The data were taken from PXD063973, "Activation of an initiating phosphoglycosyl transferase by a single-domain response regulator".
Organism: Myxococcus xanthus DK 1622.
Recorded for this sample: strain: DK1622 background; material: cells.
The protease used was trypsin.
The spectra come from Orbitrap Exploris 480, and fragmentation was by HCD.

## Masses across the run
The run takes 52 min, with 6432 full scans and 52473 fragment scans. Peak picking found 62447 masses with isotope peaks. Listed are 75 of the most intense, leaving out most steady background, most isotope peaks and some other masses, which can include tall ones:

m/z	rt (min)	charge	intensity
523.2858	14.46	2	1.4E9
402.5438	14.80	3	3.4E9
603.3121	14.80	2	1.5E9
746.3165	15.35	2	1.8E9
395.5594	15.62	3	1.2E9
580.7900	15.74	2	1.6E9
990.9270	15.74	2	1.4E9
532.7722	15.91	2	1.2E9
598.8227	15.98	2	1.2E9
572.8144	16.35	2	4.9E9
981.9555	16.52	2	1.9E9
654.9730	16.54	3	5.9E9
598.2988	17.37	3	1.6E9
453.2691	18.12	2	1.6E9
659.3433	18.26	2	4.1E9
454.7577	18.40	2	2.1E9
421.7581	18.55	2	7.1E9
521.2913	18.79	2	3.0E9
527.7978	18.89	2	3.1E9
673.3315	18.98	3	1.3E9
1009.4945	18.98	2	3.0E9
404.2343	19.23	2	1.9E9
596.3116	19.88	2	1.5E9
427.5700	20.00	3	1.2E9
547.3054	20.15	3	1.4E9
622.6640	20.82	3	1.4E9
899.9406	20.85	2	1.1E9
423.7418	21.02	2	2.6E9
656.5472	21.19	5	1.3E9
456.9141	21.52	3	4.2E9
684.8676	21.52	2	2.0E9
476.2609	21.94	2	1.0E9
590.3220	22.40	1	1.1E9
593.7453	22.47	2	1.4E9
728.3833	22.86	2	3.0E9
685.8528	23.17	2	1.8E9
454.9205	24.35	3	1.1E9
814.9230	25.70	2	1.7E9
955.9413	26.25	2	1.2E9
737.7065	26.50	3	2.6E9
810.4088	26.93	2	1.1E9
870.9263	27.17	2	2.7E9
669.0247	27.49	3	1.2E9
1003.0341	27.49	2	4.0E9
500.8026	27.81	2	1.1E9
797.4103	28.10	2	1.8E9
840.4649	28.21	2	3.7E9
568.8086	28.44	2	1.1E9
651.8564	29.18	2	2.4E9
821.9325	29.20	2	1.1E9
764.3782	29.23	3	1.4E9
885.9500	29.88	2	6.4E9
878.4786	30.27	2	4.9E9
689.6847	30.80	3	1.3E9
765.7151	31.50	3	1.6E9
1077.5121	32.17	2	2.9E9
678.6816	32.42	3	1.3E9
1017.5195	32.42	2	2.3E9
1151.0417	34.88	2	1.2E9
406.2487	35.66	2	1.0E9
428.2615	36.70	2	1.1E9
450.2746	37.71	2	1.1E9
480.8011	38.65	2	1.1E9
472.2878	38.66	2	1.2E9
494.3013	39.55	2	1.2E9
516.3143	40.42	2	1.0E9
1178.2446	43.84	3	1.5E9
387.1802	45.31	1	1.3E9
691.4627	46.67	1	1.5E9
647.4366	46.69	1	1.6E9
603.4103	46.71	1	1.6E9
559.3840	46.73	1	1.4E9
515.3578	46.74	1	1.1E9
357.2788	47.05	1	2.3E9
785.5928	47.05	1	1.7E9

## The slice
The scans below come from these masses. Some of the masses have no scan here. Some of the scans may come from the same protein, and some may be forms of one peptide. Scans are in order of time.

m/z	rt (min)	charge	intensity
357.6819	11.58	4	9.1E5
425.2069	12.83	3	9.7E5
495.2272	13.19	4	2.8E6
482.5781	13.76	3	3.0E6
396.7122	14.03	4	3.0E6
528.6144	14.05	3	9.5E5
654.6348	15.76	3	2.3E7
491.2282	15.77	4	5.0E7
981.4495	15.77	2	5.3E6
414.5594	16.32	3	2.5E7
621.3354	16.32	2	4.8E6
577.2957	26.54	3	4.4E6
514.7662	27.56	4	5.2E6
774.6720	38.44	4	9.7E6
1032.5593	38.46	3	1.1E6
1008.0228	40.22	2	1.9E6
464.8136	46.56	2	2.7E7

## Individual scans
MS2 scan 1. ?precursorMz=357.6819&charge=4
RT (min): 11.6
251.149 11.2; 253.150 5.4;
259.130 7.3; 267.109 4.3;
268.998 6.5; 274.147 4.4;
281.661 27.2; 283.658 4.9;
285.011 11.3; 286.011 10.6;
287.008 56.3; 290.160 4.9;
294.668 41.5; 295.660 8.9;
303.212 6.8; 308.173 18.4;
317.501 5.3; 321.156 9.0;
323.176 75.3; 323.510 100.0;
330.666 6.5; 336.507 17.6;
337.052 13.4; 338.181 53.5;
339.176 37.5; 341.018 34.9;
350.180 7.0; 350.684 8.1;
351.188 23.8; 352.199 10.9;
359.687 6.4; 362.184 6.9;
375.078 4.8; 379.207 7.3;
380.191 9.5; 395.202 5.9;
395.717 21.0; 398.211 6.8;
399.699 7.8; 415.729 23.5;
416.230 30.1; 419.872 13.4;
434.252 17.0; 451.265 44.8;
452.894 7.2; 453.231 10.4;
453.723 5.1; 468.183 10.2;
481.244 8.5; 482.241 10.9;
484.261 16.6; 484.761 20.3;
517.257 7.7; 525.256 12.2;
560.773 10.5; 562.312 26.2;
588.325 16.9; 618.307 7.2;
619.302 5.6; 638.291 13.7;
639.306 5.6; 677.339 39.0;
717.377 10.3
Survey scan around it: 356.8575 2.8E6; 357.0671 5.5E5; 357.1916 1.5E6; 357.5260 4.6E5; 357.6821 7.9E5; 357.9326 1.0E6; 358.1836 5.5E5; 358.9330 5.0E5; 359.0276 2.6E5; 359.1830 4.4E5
Assignment: AVHASGDLDGAMKR (confident, 99%)
From: Uncharacterized protein (MXAN_0804, Q1DE56)
Assigned peaks: 303.212 [y2] | 434.252 [y3] | 253.150 [y4++] | 562.312 [y5] | 281.661 [y5++] | 677.339 [y6] | 339.176 [y6++] | 395.717 [y7++] | 453.231 [y8++] | 525.256 [y10++] | 560.773 [y11++] | 419.872 [y12+++] | 452.894 [y13+++] | 308.173 [b3] | 379.207 [b4] | 638.291 [b7] | 330.666 [y6-NH3++] | 290.160 [b3-H2O] | 618.307 [b13-H2O++] | 395.202 [internal VHAS]
Another precursor seems to contribute: THLEHIYR/3 at m/z 356.86, with 338.181 [y2] | 352.199 [b3] | 451.265 [y3] | 481.244 [b4] | 588.325 [y4]

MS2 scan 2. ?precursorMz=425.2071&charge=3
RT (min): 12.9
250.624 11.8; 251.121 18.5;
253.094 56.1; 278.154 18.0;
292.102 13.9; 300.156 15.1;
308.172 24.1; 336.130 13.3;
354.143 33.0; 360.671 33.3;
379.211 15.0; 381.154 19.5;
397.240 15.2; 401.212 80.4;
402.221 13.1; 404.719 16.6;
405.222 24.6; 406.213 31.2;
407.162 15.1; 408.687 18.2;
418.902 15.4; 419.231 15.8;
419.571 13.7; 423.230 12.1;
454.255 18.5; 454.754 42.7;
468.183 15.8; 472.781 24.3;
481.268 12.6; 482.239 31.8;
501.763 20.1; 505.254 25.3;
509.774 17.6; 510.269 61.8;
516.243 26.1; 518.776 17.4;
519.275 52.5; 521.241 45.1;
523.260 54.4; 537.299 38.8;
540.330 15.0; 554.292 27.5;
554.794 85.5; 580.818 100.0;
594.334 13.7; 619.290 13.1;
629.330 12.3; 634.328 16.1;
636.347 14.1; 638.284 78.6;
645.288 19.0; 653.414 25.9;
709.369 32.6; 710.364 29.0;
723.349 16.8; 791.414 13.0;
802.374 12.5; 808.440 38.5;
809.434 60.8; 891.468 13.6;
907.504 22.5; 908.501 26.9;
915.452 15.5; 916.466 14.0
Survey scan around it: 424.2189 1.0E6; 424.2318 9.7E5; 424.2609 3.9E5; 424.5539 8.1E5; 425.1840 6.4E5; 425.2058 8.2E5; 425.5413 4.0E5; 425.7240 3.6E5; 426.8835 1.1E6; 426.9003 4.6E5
Assignment: AVHASGDLDGAMK isolated at M+2 (confident, 99%)
From: Uncharacterized protein (MXAN_0804, Q1DE56)
Assigned peaks: 278.154 [y2] | 406.213 [y4] | 521.241 [y5] | 634.328 [y6] | 308.172 [b3] | 379.211 [b4] | 523.260 [b6] | 638.284 [b7] | 505.254 [b6-H2O]

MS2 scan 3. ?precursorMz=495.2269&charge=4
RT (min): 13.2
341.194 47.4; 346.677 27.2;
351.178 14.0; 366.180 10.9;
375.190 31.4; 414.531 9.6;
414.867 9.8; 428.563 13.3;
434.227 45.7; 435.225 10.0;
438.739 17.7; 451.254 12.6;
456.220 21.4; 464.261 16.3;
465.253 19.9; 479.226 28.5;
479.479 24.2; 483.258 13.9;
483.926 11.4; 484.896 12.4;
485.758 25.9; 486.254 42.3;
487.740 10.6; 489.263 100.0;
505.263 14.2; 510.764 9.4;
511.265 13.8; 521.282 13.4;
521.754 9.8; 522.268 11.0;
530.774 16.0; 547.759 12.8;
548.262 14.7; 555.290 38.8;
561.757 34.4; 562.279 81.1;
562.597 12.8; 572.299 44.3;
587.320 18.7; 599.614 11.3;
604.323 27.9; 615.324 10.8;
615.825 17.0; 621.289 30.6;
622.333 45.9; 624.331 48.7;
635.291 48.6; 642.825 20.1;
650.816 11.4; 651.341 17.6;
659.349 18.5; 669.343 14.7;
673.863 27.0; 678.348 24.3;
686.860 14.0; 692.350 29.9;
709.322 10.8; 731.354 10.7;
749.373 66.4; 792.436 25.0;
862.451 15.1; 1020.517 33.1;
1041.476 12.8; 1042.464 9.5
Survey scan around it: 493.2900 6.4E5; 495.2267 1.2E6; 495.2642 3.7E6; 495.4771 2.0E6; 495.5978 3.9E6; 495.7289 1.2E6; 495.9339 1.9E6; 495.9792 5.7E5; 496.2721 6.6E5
Assignment: VEKDTDRDYFM[+15.9949]GASEAK (fairly confident, 90%)
From: ATP-dependent Clp protease proteolytic subunit 1 (clpP1, Q1DAT0) (or a close relative)
Assigned peaks: 434.227 [y4] | 505.263 [y5] | 562.279 [y6] | 709.322 [y7] | 561.757 [b9++] | 635.291 [b10++] | 479.226 [precursor-CH4SO++++] | 479.479 [precursor-CH4SO++++ 13C]

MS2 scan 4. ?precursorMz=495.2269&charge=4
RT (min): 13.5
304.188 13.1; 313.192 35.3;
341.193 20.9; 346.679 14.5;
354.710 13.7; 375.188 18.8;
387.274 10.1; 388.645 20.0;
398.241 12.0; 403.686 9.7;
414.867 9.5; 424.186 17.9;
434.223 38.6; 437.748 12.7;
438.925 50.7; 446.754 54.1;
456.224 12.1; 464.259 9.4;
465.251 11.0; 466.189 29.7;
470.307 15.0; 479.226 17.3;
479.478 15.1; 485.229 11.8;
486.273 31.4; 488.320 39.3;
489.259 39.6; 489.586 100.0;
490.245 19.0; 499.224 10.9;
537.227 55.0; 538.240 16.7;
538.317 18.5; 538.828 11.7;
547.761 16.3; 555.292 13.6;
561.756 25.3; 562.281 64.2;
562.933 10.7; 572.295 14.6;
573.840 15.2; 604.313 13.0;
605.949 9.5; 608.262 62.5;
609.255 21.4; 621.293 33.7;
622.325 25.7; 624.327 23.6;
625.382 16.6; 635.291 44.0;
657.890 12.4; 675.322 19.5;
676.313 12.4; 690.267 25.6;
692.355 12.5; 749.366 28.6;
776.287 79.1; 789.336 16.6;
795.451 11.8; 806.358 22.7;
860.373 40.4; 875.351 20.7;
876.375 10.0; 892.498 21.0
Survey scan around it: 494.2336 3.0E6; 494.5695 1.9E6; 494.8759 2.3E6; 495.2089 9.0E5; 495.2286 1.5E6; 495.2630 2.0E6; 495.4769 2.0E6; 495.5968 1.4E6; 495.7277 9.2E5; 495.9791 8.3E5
Same precursor as scan 3 and at about the same time. Recurring here: scan 3's b9++, b10++, y4 and y6.
Assignment: VEKDTDRDYFM[+15.9949]GASEAK (fairly confident, 90%)
From: ATP-dependent Clp protease proteolytic subunit 1 (clpP1, Q1DAT0) (or a close relative)
Assigned peaks: 434.223 [y4] | 562.281 [y6] | 561.756 [b9++] | 635.291 [b10++] | 479.226 [precursor-CH4SO++++] | 479.478 [precursor-CH4SO++++ 13C]
Another precursor seems to contribute: SSDREDVAHTVLR/3 at m/z 495.58, with 387.274 [y3] | 488.320 [y4] | 625.382 [y5] | 690.267 [b6] | 789.336 [b7] | 860.373 [b8]

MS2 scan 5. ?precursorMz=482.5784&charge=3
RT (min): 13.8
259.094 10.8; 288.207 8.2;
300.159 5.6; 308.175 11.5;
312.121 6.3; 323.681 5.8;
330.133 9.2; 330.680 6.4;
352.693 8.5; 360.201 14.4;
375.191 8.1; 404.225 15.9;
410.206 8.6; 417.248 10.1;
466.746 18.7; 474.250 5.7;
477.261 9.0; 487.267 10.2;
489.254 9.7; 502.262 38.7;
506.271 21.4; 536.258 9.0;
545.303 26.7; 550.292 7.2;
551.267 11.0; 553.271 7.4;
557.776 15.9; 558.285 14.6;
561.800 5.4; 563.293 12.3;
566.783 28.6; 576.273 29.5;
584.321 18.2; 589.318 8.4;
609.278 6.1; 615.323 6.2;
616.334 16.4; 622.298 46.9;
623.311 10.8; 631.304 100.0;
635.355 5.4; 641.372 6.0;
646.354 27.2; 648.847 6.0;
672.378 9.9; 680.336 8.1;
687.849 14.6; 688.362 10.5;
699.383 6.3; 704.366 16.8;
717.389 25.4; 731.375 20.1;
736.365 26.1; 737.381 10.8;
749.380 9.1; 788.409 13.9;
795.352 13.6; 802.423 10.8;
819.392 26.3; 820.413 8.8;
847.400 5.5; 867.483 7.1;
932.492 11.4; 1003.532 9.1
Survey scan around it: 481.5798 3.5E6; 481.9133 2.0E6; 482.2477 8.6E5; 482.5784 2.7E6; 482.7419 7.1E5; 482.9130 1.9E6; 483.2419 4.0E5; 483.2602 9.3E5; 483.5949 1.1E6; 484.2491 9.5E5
Assignment: ALEEALDKSEGQR (confident, 99%)
From: Uncharacterized protein (MXAN_0804, Q1DE56)
Assigned peaks: 360.201 [y3] | 576.273 [y5] | 704.366 [y6] | 352.693 [y6++] | 819.392 [y7] | 410.206 [y7++] | 932.492 [y8] | 466.746 [y8++] | 1003.532 [y9] | 502.262 [y9++] | 566.783 [y10++] | 631.304 [y11++] | 687.849 [y12++] | 557.776 [y10-H2O++] | 622.298 [y11-H2O++] | 259.094 [internal EE] | 300.159 [internal ALD] | 312.121 [internal EEA-H2O] | 330.133 [internal EEA]
Another precursor seems to contribute: IGHPGTPAATQELR/3 at m/z 483.26, with 288.207 [y2] | 308.175 [b3] | 417.248 [y3] | 545.303 [y4] | 563.293 [b6] | 646.354 [y5] | 717.389 [y6] | 802.423 [b9]

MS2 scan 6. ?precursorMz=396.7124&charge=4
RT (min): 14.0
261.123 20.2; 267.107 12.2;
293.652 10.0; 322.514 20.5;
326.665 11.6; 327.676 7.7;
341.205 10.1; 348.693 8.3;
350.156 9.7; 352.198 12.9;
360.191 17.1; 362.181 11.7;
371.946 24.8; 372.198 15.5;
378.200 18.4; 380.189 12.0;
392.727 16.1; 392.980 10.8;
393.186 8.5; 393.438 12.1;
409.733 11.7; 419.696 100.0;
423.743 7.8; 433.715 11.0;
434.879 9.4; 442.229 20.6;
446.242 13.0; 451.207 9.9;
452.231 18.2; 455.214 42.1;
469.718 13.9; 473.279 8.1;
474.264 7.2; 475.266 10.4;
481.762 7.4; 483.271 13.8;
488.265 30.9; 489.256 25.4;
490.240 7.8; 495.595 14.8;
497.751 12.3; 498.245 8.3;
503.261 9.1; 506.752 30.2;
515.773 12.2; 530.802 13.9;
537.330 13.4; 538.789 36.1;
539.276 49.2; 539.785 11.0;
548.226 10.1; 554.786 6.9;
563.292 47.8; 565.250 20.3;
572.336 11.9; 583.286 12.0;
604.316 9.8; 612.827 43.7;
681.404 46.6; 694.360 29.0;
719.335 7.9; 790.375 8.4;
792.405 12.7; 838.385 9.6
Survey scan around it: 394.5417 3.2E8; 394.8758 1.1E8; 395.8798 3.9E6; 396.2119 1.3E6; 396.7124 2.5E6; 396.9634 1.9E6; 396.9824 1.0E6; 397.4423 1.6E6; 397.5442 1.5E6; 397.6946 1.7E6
Assignment: VPYVIEQTHRGER (confident, 99%)
From: ATP-dependent Clp protease proteolytic subunit 1 (clpP1, Q1DAT0) (or a close relative)
Assigned peaks: 327.676 [y5++] | 378.200 [y6++] | 442.229 [y7++] | 506.752 [y8++] | 563.292 [y9++] | 612.827 [y10++] | 694.360 [y11++] | 495.595 [y12+++] | 371.946 [y12++++] | 360.191 [b3] | 433.715 [y7-NH3++] | 604.316 [y10-NH3++] | 473.279 [internal PYVI] | 372.198 [y12++++ 13C]

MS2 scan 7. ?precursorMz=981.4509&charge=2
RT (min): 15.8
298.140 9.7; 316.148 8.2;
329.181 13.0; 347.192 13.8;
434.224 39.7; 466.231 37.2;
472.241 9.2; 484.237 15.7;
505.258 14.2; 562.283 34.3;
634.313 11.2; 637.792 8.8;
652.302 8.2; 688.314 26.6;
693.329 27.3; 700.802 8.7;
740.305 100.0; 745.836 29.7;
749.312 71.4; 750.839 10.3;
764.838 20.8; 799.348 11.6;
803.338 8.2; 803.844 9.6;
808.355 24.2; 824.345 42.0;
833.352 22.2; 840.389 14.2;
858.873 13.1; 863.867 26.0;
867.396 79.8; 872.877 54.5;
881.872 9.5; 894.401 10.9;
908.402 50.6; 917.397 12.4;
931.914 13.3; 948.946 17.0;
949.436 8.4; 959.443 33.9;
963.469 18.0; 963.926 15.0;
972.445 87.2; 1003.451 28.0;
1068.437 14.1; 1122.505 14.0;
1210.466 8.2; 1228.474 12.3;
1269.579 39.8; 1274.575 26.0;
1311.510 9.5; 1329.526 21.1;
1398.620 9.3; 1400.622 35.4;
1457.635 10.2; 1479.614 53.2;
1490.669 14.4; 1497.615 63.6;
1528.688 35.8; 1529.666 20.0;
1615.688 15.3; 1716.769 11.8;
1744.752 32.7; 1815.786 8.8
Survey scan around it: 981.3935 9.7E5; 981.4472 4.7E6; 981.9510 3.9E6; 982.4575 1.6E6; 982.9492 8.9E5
Relative to scan 3, this peptide measures about 15.99 Da lighter. Recurring here: scan 3's y4, y5 and y6. Moved by the same mass: scan 3's y7 to 693.329.
Assignment: VEKDTDRDYFMGASEAK (confident, 99%)
From: ATP-dependent Clp protease proteolytic subunit 1 (clpP1, Q1DAT0) (or a close relative)
Assigned peaks: 347.192 [y3] | 434.224 [y4] | 505.258 [y5] | 562.283 [y6] | 693.329 [y7] | 840.389 [y8] | 1003.451 [y9] | 1274.575 [y11] | 637.792 [y11++] | 1490.669 [y13] | 745.836 [y13++] | 803.338 [y14++] | 867.396 [y15++] | 931.914 [y16++] | 472.241 [b4] | 688.314 [b6] | 959.443 [b8] | 1122.505 [b9] | 1269.579 [b10] | 1400.622 [b11] | 700.802 [b11++] | 1457.635 [b12] | 1528.688 [b13] | 764.838 [b13++] | 1615.688 [b14] | 808.355 [b14++] | 1744.752 [b15] | 872.877 [b15++] | 1815.786 [b16] | 908.402 [b16++] | 329.181 [y3-H2O] | 1716.769 [y15-NH3] | 858.873 [y15-NH3++] | 799.348 [b14-H2O++] | 863.867 [b15-H2O++] | 972.445 [precursor-H2O++] | 803.844 [y14++ 13C]

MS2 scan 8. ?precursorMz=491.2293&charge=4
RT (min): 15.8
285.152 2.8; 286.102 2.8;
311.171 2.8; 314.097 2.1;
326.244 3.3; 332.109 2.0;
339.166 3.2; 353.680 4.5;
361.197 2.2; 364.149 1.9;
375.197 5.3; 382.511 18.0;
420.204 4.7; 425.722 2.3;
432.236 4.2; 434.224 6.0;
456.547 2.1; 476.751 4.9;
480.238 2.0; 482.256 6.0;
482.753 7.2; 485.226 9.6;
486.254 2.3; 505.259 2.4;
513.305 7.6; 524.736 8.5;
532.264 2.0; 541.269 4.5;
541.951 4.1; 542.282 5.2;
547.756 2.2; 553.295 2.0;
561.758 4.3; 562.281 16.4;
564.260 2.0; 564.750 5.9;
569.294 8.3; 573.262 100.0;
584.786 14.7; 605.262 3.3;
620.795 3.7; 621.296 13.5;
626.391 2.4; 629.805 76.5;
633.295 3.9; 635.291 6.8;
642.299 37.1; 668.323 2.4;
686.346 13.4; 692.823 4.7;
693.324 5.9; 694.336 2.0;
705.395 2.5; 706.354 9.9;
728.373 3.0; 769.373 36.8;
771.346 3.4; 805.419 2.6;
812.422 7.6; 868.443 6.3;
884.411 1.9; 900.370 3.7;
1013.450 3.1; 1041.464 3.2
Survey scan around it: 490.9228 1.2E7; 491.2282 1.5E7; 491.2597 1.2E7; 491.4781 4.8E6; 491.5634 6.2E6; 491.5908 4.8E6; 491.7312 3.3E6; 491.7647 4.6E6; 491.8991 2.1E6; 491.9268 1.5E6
Same neutral mass as scan 7, in a different charge state and at about the same time. Recurring here: scan 7's y4, y5, y6 and y7.
Assignment: VEKDTDRDYFMGASEAK (fairly confident, 90%)
From: ATP-dependent Clp protease proteolytic subunit 1 (clpP1, Q1DAT0) (or a close relative)
Assigned peaks: 434.224 [y4] | 505.259 [y5] | 562.281 [y6] | 693.324 [y7] | 561.758 [b9++] | 635.291 [b10++]

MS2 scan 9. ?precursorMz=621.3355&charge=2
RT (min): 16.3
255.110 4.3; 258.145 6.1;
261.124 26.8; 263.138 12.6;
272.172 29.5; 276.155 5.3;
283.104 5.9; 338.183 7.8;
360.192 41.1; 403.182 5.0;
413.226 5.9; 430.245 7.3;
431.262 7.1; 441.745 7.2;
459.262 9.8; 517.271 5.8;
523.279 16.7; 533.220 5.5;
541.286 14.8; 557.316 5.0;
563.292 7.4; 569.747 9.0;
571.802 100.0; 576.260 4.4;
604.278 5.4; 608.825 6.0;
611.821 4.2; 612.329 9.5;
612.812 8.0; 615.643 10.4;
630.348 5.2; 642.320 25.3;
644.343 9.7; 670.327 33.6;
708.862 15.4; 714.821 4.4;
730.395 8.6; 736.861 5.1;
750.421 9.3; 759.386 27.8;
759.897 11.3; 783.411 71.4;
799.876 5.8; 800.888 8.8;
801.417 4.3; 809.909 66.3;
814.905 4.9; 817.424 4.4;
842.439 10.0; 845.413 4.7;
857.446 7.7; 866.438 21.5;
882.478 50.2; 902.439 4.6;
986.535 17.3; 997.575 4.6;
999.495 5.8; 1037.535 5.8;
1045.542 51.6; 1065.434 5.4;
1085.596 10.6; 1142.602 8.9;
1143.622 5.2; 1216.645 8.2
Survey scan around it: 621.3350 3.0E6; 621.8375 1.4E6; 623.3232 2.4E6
Compared with scan 6, the neutral mass is about 342.16 Da lighter. Recurring here: scan 6's b3. Moved by the same mass, divided by the ion's charge: scan 6's y10++ to 441.745 (y7++ here), y11++ to 523.279 (y8++ here).
Assignment: VPYVIEQTHR (confident, 99%)
From: ATP-dependent Clp protease proteolytic subunit 1 (clpP1, Q1DAT0) (or a close relative)
Assigned peaks: 413.226 [y3] | 541.286 [y4] | 670.327 [y5] | 783.411 [y6] | 882.478 [y7] | 441.745 [y7++] | 1045.542 [y8] | 523.279 [y8++] | 1142.602 [y9] | 571.802 [y9++] | 360.192 [b3] | 459.262 [b4] | 563.292 [y9-NH3++] | 612.329 [precursor-H2O++] | 261.124 [internal PY] | 263.138 [internal YV]

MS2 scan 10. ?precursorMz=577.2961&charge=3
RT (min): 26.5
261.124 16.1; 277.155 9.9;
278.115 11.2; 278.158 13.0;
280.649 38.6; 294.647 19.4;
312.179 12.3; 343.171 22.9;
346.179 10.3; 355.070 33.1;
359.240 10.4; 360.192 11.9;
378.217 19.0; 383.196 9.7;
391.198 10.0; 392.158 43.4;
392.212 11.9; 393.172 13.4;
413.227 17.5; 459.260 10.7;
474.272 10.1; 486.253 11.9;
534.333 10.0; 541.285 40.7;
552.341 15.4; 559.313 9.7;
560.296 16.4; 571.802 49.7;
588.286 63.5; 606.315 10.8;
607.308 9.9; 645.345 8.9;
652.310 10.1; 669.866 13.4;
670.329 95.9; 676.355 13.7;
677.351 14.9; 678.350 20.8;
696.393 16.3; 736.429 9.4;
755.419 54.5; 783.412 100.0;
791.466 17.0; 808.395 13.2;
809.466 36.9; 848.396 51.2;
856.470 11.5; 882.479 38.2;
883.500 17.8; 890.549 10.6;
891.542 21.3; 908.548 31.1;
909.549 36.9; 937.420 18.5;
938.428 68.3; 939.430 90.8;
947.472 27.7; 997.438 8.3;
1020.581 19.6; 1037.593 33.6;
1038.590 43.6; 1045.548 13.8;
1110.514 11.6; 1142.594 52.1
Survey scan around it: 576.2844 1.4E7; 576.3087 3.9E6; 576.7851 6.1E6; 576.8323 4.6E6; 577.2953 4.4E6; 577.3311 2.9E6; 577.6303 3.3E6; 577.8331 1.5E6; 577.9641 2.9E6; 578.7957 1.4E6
Against scan 9, the neutral mass is about 488.21 Da heavier. The peaks in common include scan 9's y3, y4, y5, y6, y7, y8, y9 and y9++. Shifted by that mass: scan 9's b3 to 848.396 (b7 here), b4 to 947.472 (b8 here).
Assignment: PFM[+15.9949]PVPYVIEQTHR (confident, 99%)
From: ATP-dependent Clp protease proteolytic subunit 1 (clpP1, Q1DAT0) (or a close relative)
Assigned peaks: 312.179 [y2] | 413.227 [y3] | 541.285 [y4] | 670.329 [y5] | 783.412 [y6] | 392.212 [y6++] | 882.479 [y7] | 1045.548 [y8] | 1142.594 [y9] | 571.802 [y9++] | 669.866 [y11++] | 588.286 [b5] | 848.396 [b7] | 947.472 [b8] | 808.395 [y13-NH3++] | 261.124 [internal PY] | 360.192 [internal VPY] | 459.260 [internal VPYV]

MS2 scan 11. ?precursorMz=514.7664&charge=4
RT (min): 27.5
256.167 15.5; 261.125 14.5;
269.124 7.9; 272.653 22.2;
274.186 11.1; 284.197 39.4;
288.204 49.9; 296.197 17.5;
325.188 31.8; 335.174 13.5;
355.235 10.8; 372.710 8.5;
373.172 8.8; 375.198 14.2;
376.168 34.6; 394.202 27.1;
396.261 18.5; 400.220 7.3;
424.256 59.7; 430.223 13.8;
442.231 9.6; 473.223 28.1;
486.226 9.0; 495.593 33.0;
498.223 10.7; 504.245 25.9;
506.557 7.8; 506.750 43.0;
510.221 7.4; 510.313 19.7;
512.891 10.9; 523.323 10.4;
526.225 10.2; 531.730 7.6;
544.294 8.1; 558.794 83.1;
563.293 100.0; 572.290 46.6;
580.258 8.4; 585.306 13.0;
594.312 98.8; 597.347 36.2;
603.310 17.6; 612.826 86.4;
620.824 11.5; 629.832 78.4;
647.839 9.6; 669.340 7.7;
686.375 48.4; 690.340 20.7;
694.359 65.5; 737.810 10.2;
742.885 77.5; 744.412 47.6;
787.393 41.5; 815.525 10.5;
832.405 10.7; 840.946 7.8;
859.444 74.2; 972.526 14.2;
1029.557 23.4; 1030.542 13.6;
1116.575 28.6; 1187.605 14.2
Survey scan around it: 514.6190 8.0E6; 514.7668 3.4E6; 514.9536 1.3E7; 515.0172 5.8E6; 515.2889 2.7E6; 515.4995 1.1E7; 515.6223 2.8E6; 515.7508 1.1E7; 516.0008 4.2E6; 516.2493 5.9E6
Against scan 6, the neutral mass is about 472.22 Da heavier. Recurring here: scan 6's y7++, y8++, y9++, y10++, y11++ and y12+++. Moved by the same mass: scan 6's b3 to 832.405 (b7 here).
Assignment: PFMPVPYVIEQTHRGER (confident, 99%)
From: ATP-dependent Clp protease proteolytic subunit 1 (clpP1, Q1DAT0) (or a close relative)
Assigned peaks: 442.231 [y7++] | 506.750 [y8++] | 563.293 [y9++] | 612.826 [y10++] | 694.359 [y11++] | 742.885 [y12++] | 495.593 [y12+++] | 840.946 [y14++] | 376.168 [b3] | 473.223 [b4] | 572.290 [b5] | 669.340 [b6] | 832.405 [b7] | 544.294 [a5]
Another precursor seems to contribute: AVLAASGLDFSHVVR/3 at m/z 514.62, with 274.186 [y2] | 284.197 [b3] | 355.235 [b4] | 510.313 [y4] | 597.347 [y5] | 744.412 [y6] | 859.444 [y7] | 972.526 [y8] | 1116.575 [y10]

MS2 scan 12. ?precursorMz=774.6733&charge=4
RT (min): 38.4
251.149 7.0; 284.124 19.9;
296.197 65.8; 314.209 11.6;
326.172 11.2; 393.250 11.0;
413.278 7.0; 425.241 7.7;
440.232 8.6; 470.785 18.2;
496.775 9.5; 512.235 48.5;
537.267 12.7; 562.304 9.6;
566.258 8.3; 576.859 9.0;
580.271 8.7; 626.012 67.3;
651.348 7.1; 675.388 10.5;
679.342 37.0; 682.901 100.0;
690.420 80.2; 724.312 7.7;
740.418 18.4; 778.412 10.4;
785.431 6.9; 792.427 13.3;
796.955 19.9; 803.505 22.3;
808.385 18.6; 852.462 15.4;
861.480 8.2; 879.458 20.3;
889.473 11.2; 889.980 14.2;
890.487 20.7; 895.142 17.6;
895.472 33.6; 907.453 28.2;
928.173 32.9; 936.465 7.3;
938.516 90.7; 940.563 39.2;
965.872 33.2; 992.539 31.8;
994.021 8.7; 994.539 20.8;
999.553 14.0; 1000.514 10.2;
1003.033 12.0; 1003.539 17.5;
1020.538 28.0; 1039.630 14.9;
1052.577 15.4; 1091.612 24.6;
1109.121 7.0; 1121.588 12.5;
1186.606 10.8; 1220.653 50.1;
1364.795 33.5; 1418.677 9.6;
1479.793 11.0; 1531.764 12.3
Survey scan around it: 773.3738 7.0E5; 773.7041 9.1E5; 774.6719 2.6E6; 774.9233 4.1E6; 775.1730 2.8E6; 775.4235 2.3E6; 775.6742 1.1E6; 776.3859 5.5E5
Assignment: VTIVEAEHIVEPGELDPDLVHIPSIFVK (confident, 99%)
From: 3-oxoacid CoA-transferase family, subunit A (MXAN_3790, Q1D5V1)
Assigned peaks: 393.250 [y3] | 690.420 [y6] | 803.505 [y7] | 940.563 [y8] | 470.785 [y8++] | 1039.630 [y9] | 576.859 [y10++] | 1364.795 [y12] | 682.901 [y12++] | 740.418 [y13++] | 796.955 [y14++] | 861.480 [y15++] | 889.980 [y16++] | 938.516 [y17++] | 626.012 [y17+++] | 1003.033 [y18++] | 1052.577 [y19++] | 1109.121 [y20++] | 785.431 [y21+++] | 895.142 [y24+++] | 314.209 [b3] | 413.278 [b4] | 879.458 [b8] | 440.232 [b8++] | 992.539 [b9] | 496.775 [b9++] | 1091.612 [b10] | 1220.653 [b11] | 296.197 [b3-H2O] | 251.149 [internal HI] | 284.124 [internal EPG] | 326.172 [internal VEP] | 425.241 [internal PDLV] | 512.235 [internal PGELD] | 675.388 [internal PDLVHI] | 890.487 [y16++ 13C] | 895.472 [y24+++ 13C] | 1003.539 [y18++ 13C]

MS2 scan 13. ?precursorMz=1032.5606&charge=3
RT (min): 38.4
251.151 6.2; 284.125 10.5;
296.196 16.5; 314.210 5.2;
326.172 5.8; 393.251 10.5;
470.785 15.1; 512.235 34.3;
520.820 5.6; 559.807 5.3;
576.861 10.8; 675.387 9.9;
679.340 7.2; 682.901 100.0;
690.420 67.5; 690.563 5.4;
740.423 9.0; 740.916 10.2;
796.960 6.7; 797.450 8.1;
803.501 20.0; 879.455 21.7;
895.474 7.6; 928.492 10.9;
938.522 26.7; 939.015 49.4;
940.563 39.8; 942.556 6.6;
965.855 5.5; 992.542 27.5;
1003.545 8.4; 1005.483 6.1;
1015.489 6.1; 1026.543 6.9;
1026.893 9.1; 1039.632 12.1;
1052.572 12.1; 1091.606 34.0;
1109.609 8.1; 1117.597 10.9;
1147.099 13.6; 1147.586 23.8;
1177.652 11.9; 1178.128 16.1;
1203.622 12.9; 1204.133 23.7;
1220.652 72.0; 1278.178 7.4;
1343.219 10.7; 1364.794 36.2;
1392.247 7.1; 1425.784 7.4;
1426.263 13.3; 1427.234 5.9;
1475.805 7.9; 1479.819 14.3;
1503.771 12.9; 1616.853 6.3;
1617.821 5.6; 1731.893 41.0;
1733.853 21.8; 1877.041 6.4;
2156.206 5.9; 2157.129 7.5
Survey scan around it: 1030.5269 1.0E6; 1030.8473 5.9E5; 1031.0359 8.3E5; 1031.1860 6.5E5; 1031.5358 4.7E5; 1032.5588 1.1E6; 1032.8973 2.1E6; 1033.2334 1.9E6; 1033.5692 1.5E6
Same neutral mass as scan 12, in a different charge state and at about the same time. Shared peaks include scan 12's y9, y10++, y12, y12++, y13++, y14++, y17++ and y19++.
Assignment: VTIVEAEHIVEPGELDPDLVHIPSIFVK (confident, 99%)
From: 3-oxoacid CoA-transferase family, subunit A (MXAN_3790, Q1D5V1)
Assigned peaks: 393.251 [y3] | 690.420 [y6] | 803.501 [y7] | 940.563 [y8] | 470.785 [y8++] | 1039.632 [y9] | 576.861 [y10++] | 1364.794 [y12] | 682.901 [y12++] | 1479.819 [y13] | 740.423 [y13++] | 796.960 [y14++] | 938.522 [y17++] | 1052.572 [y19++] | 1177.652 [y21++] | 965.855 [y26+++] | 314.210 [b3] | 879.455 [b8] | 992.542 [b9] | 1091.606 [b10] | 1220.652 [b11] | 1503.771 [b14] | 1616.853 [b15] | 1731.893 [b16] | 1147.099 [b21++] | 1203.622 [b22++] | 296.196 [b3-H2O] | 1343.219 [b25-H2O++] | 1026.893 [precursor-NH3+++] | 251.151 [internal HI] | 284.125 [internal EPG] | 326.172 [internal VEP] | 512.235 [internal PGELD] | 675.387 [internal PDLVHI] | 1204.133 [b22++ 13C]

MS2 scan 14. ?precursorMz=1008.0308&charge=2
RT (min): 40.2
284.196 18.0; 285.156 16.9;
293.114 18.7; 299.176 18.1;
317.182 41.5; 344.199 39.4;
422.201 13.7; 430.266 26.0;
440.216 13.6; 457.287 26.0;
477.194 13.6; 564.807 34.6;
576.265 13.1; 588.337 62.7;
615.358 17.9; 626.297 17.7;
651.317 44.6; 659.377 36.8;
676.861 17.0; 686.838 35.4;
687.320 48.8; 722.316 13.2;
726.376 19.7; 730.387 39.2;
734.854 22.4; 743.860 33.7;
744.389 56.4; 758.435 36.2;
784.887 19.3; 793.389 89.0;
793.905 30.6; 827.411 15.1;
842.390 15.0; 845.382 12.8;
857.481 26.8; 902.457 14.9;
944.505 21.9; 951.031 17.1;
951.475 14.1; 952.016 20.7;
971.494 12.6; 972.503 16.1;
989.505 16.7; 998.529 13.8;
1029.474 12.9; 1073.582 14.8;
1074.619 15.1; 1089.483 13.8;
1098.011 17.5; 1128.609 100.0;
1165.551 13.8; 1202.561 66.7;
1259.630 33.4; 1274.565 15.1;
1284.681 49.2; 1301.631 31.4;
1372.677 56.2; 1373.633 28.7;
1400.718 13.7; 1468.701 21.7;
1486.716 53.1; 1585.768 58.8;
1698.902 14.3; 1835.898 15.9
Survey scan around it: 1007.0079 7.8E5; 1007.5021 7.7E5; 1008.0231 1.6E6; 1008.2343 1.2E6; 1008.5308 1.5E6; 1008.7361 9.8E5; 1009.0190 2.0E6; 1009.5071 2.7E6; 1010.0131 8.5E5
Assignment: IVMLGTEIDDDVANVIVAQ (fairly confident, 90%)
From: ATP-dependent Clp protease proteolytic subunit 1 (clpP1, Q1DAT0) (or a close relative)
Assigned peaks: 317.182 [y3] | 430.266 [y4] | 1400.718 [y13] | 344.199 [b3] | 457.287 [b4] | 615.358 [b6] | 744.389 [b7] | 857.481 [b8] | 972.503 [b9] | 1202.561 [b11] | 1301.631 [b12] | 1372.677 [b13] | 1486.716 [b14] | 1585.768 [b15] | 726.376 [b7-H2O] | 1468.701 [b14-H2O] | 284.196 [internal IVA] | 285.156 [internal VAN]

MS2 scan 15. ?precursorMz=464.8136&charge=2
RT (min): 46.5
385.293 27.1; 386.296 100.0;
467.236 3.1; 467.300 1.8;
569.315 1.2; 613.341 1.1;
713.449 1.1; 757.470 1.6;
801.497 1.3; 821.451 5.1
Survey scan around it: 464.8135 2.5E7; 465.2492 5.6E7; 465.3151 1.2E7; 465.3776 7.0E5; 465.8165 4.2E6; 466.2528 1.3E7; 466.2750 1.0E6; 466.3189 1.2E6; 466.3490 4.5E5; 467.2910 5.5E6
Assignment: no reliable match

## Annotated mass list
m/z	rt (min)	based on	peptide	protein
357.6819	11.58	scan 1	AVHASGDLDGAMKR	Uncharacterized protein (Q1DE56)
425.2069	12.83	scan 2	AVHASGDLDGAMK isolated at M+2	Uncharacterized protein (Q1DE56)
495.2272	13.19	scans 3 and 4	VEKDTDRDYFM[+15.9949]GASEAK	clpP1 (or a close relative)
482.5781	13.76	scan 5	ALEEALDKSEGQR	Uncharacterized protein (Q1DE56)
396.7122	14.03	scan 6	VPYVIEQTHRGER	clpP1 (or a close relative)
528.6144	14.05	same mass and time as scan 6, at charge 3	VPYVIEQTHRGER	clpP1 (or a close relative)
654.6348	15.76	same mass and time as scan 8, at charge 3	VEKDTDRDYFMGASEAK	clpP1 (or a close relative)
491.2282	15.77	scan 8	VEKDTDRDYFMGASEAK	clpP1 (or a close relative)
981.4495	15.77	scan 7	VEKDTDRDYFMGASEAK	clpP1 (or a close relative)
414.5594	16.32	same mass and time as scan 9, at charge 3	VPYVIEQTHR	clpP1 (or a close relative)
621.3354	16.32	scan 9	VPYVIEQTHR	clpP1 (or a close relative)
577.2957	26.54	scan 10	PFM[+15.9949]PVPYVIEQTHR	clpP1 (or a close relative)
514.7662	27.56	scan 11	PFMPVPYVIEQTHRGER	clpP1 (or a close relative)
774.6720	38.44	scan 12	VTIVEAEHIVEPGELDPDLVHIPSIFVK	3-oxoacid CoA-transferase family, subunit A (Q1D5V1)
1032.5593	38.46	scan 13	VTIVEAEHIVEPGELDPDLVHIPSIFVK	3-oxoacid CoA-transferase family, subunit A (Q1D5V1)
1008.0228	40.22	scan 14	IVMLGTEIDDDVANVIVAQ	clpP1 (or a close relative)
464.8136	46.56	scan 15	not assigned	-

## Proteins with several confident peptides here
- Scans 1, 2 and 5: 3 peptides of Uncharacterized protein (MXAN_0804, Q1DE56). These scans cover residues 119-132 and 446-458 of its 630 residues.
- Scans 3, 4, 6, 7, 8, 9, 10, 11 and 14: 6 peptides of ATP-dependent Clp protease proteolytic subunit 1 (clpP1, Q1DAT0). These scans cover residues 2-18, 31-49 and 167-183 of its 206 residues. Each could also come from a close relative.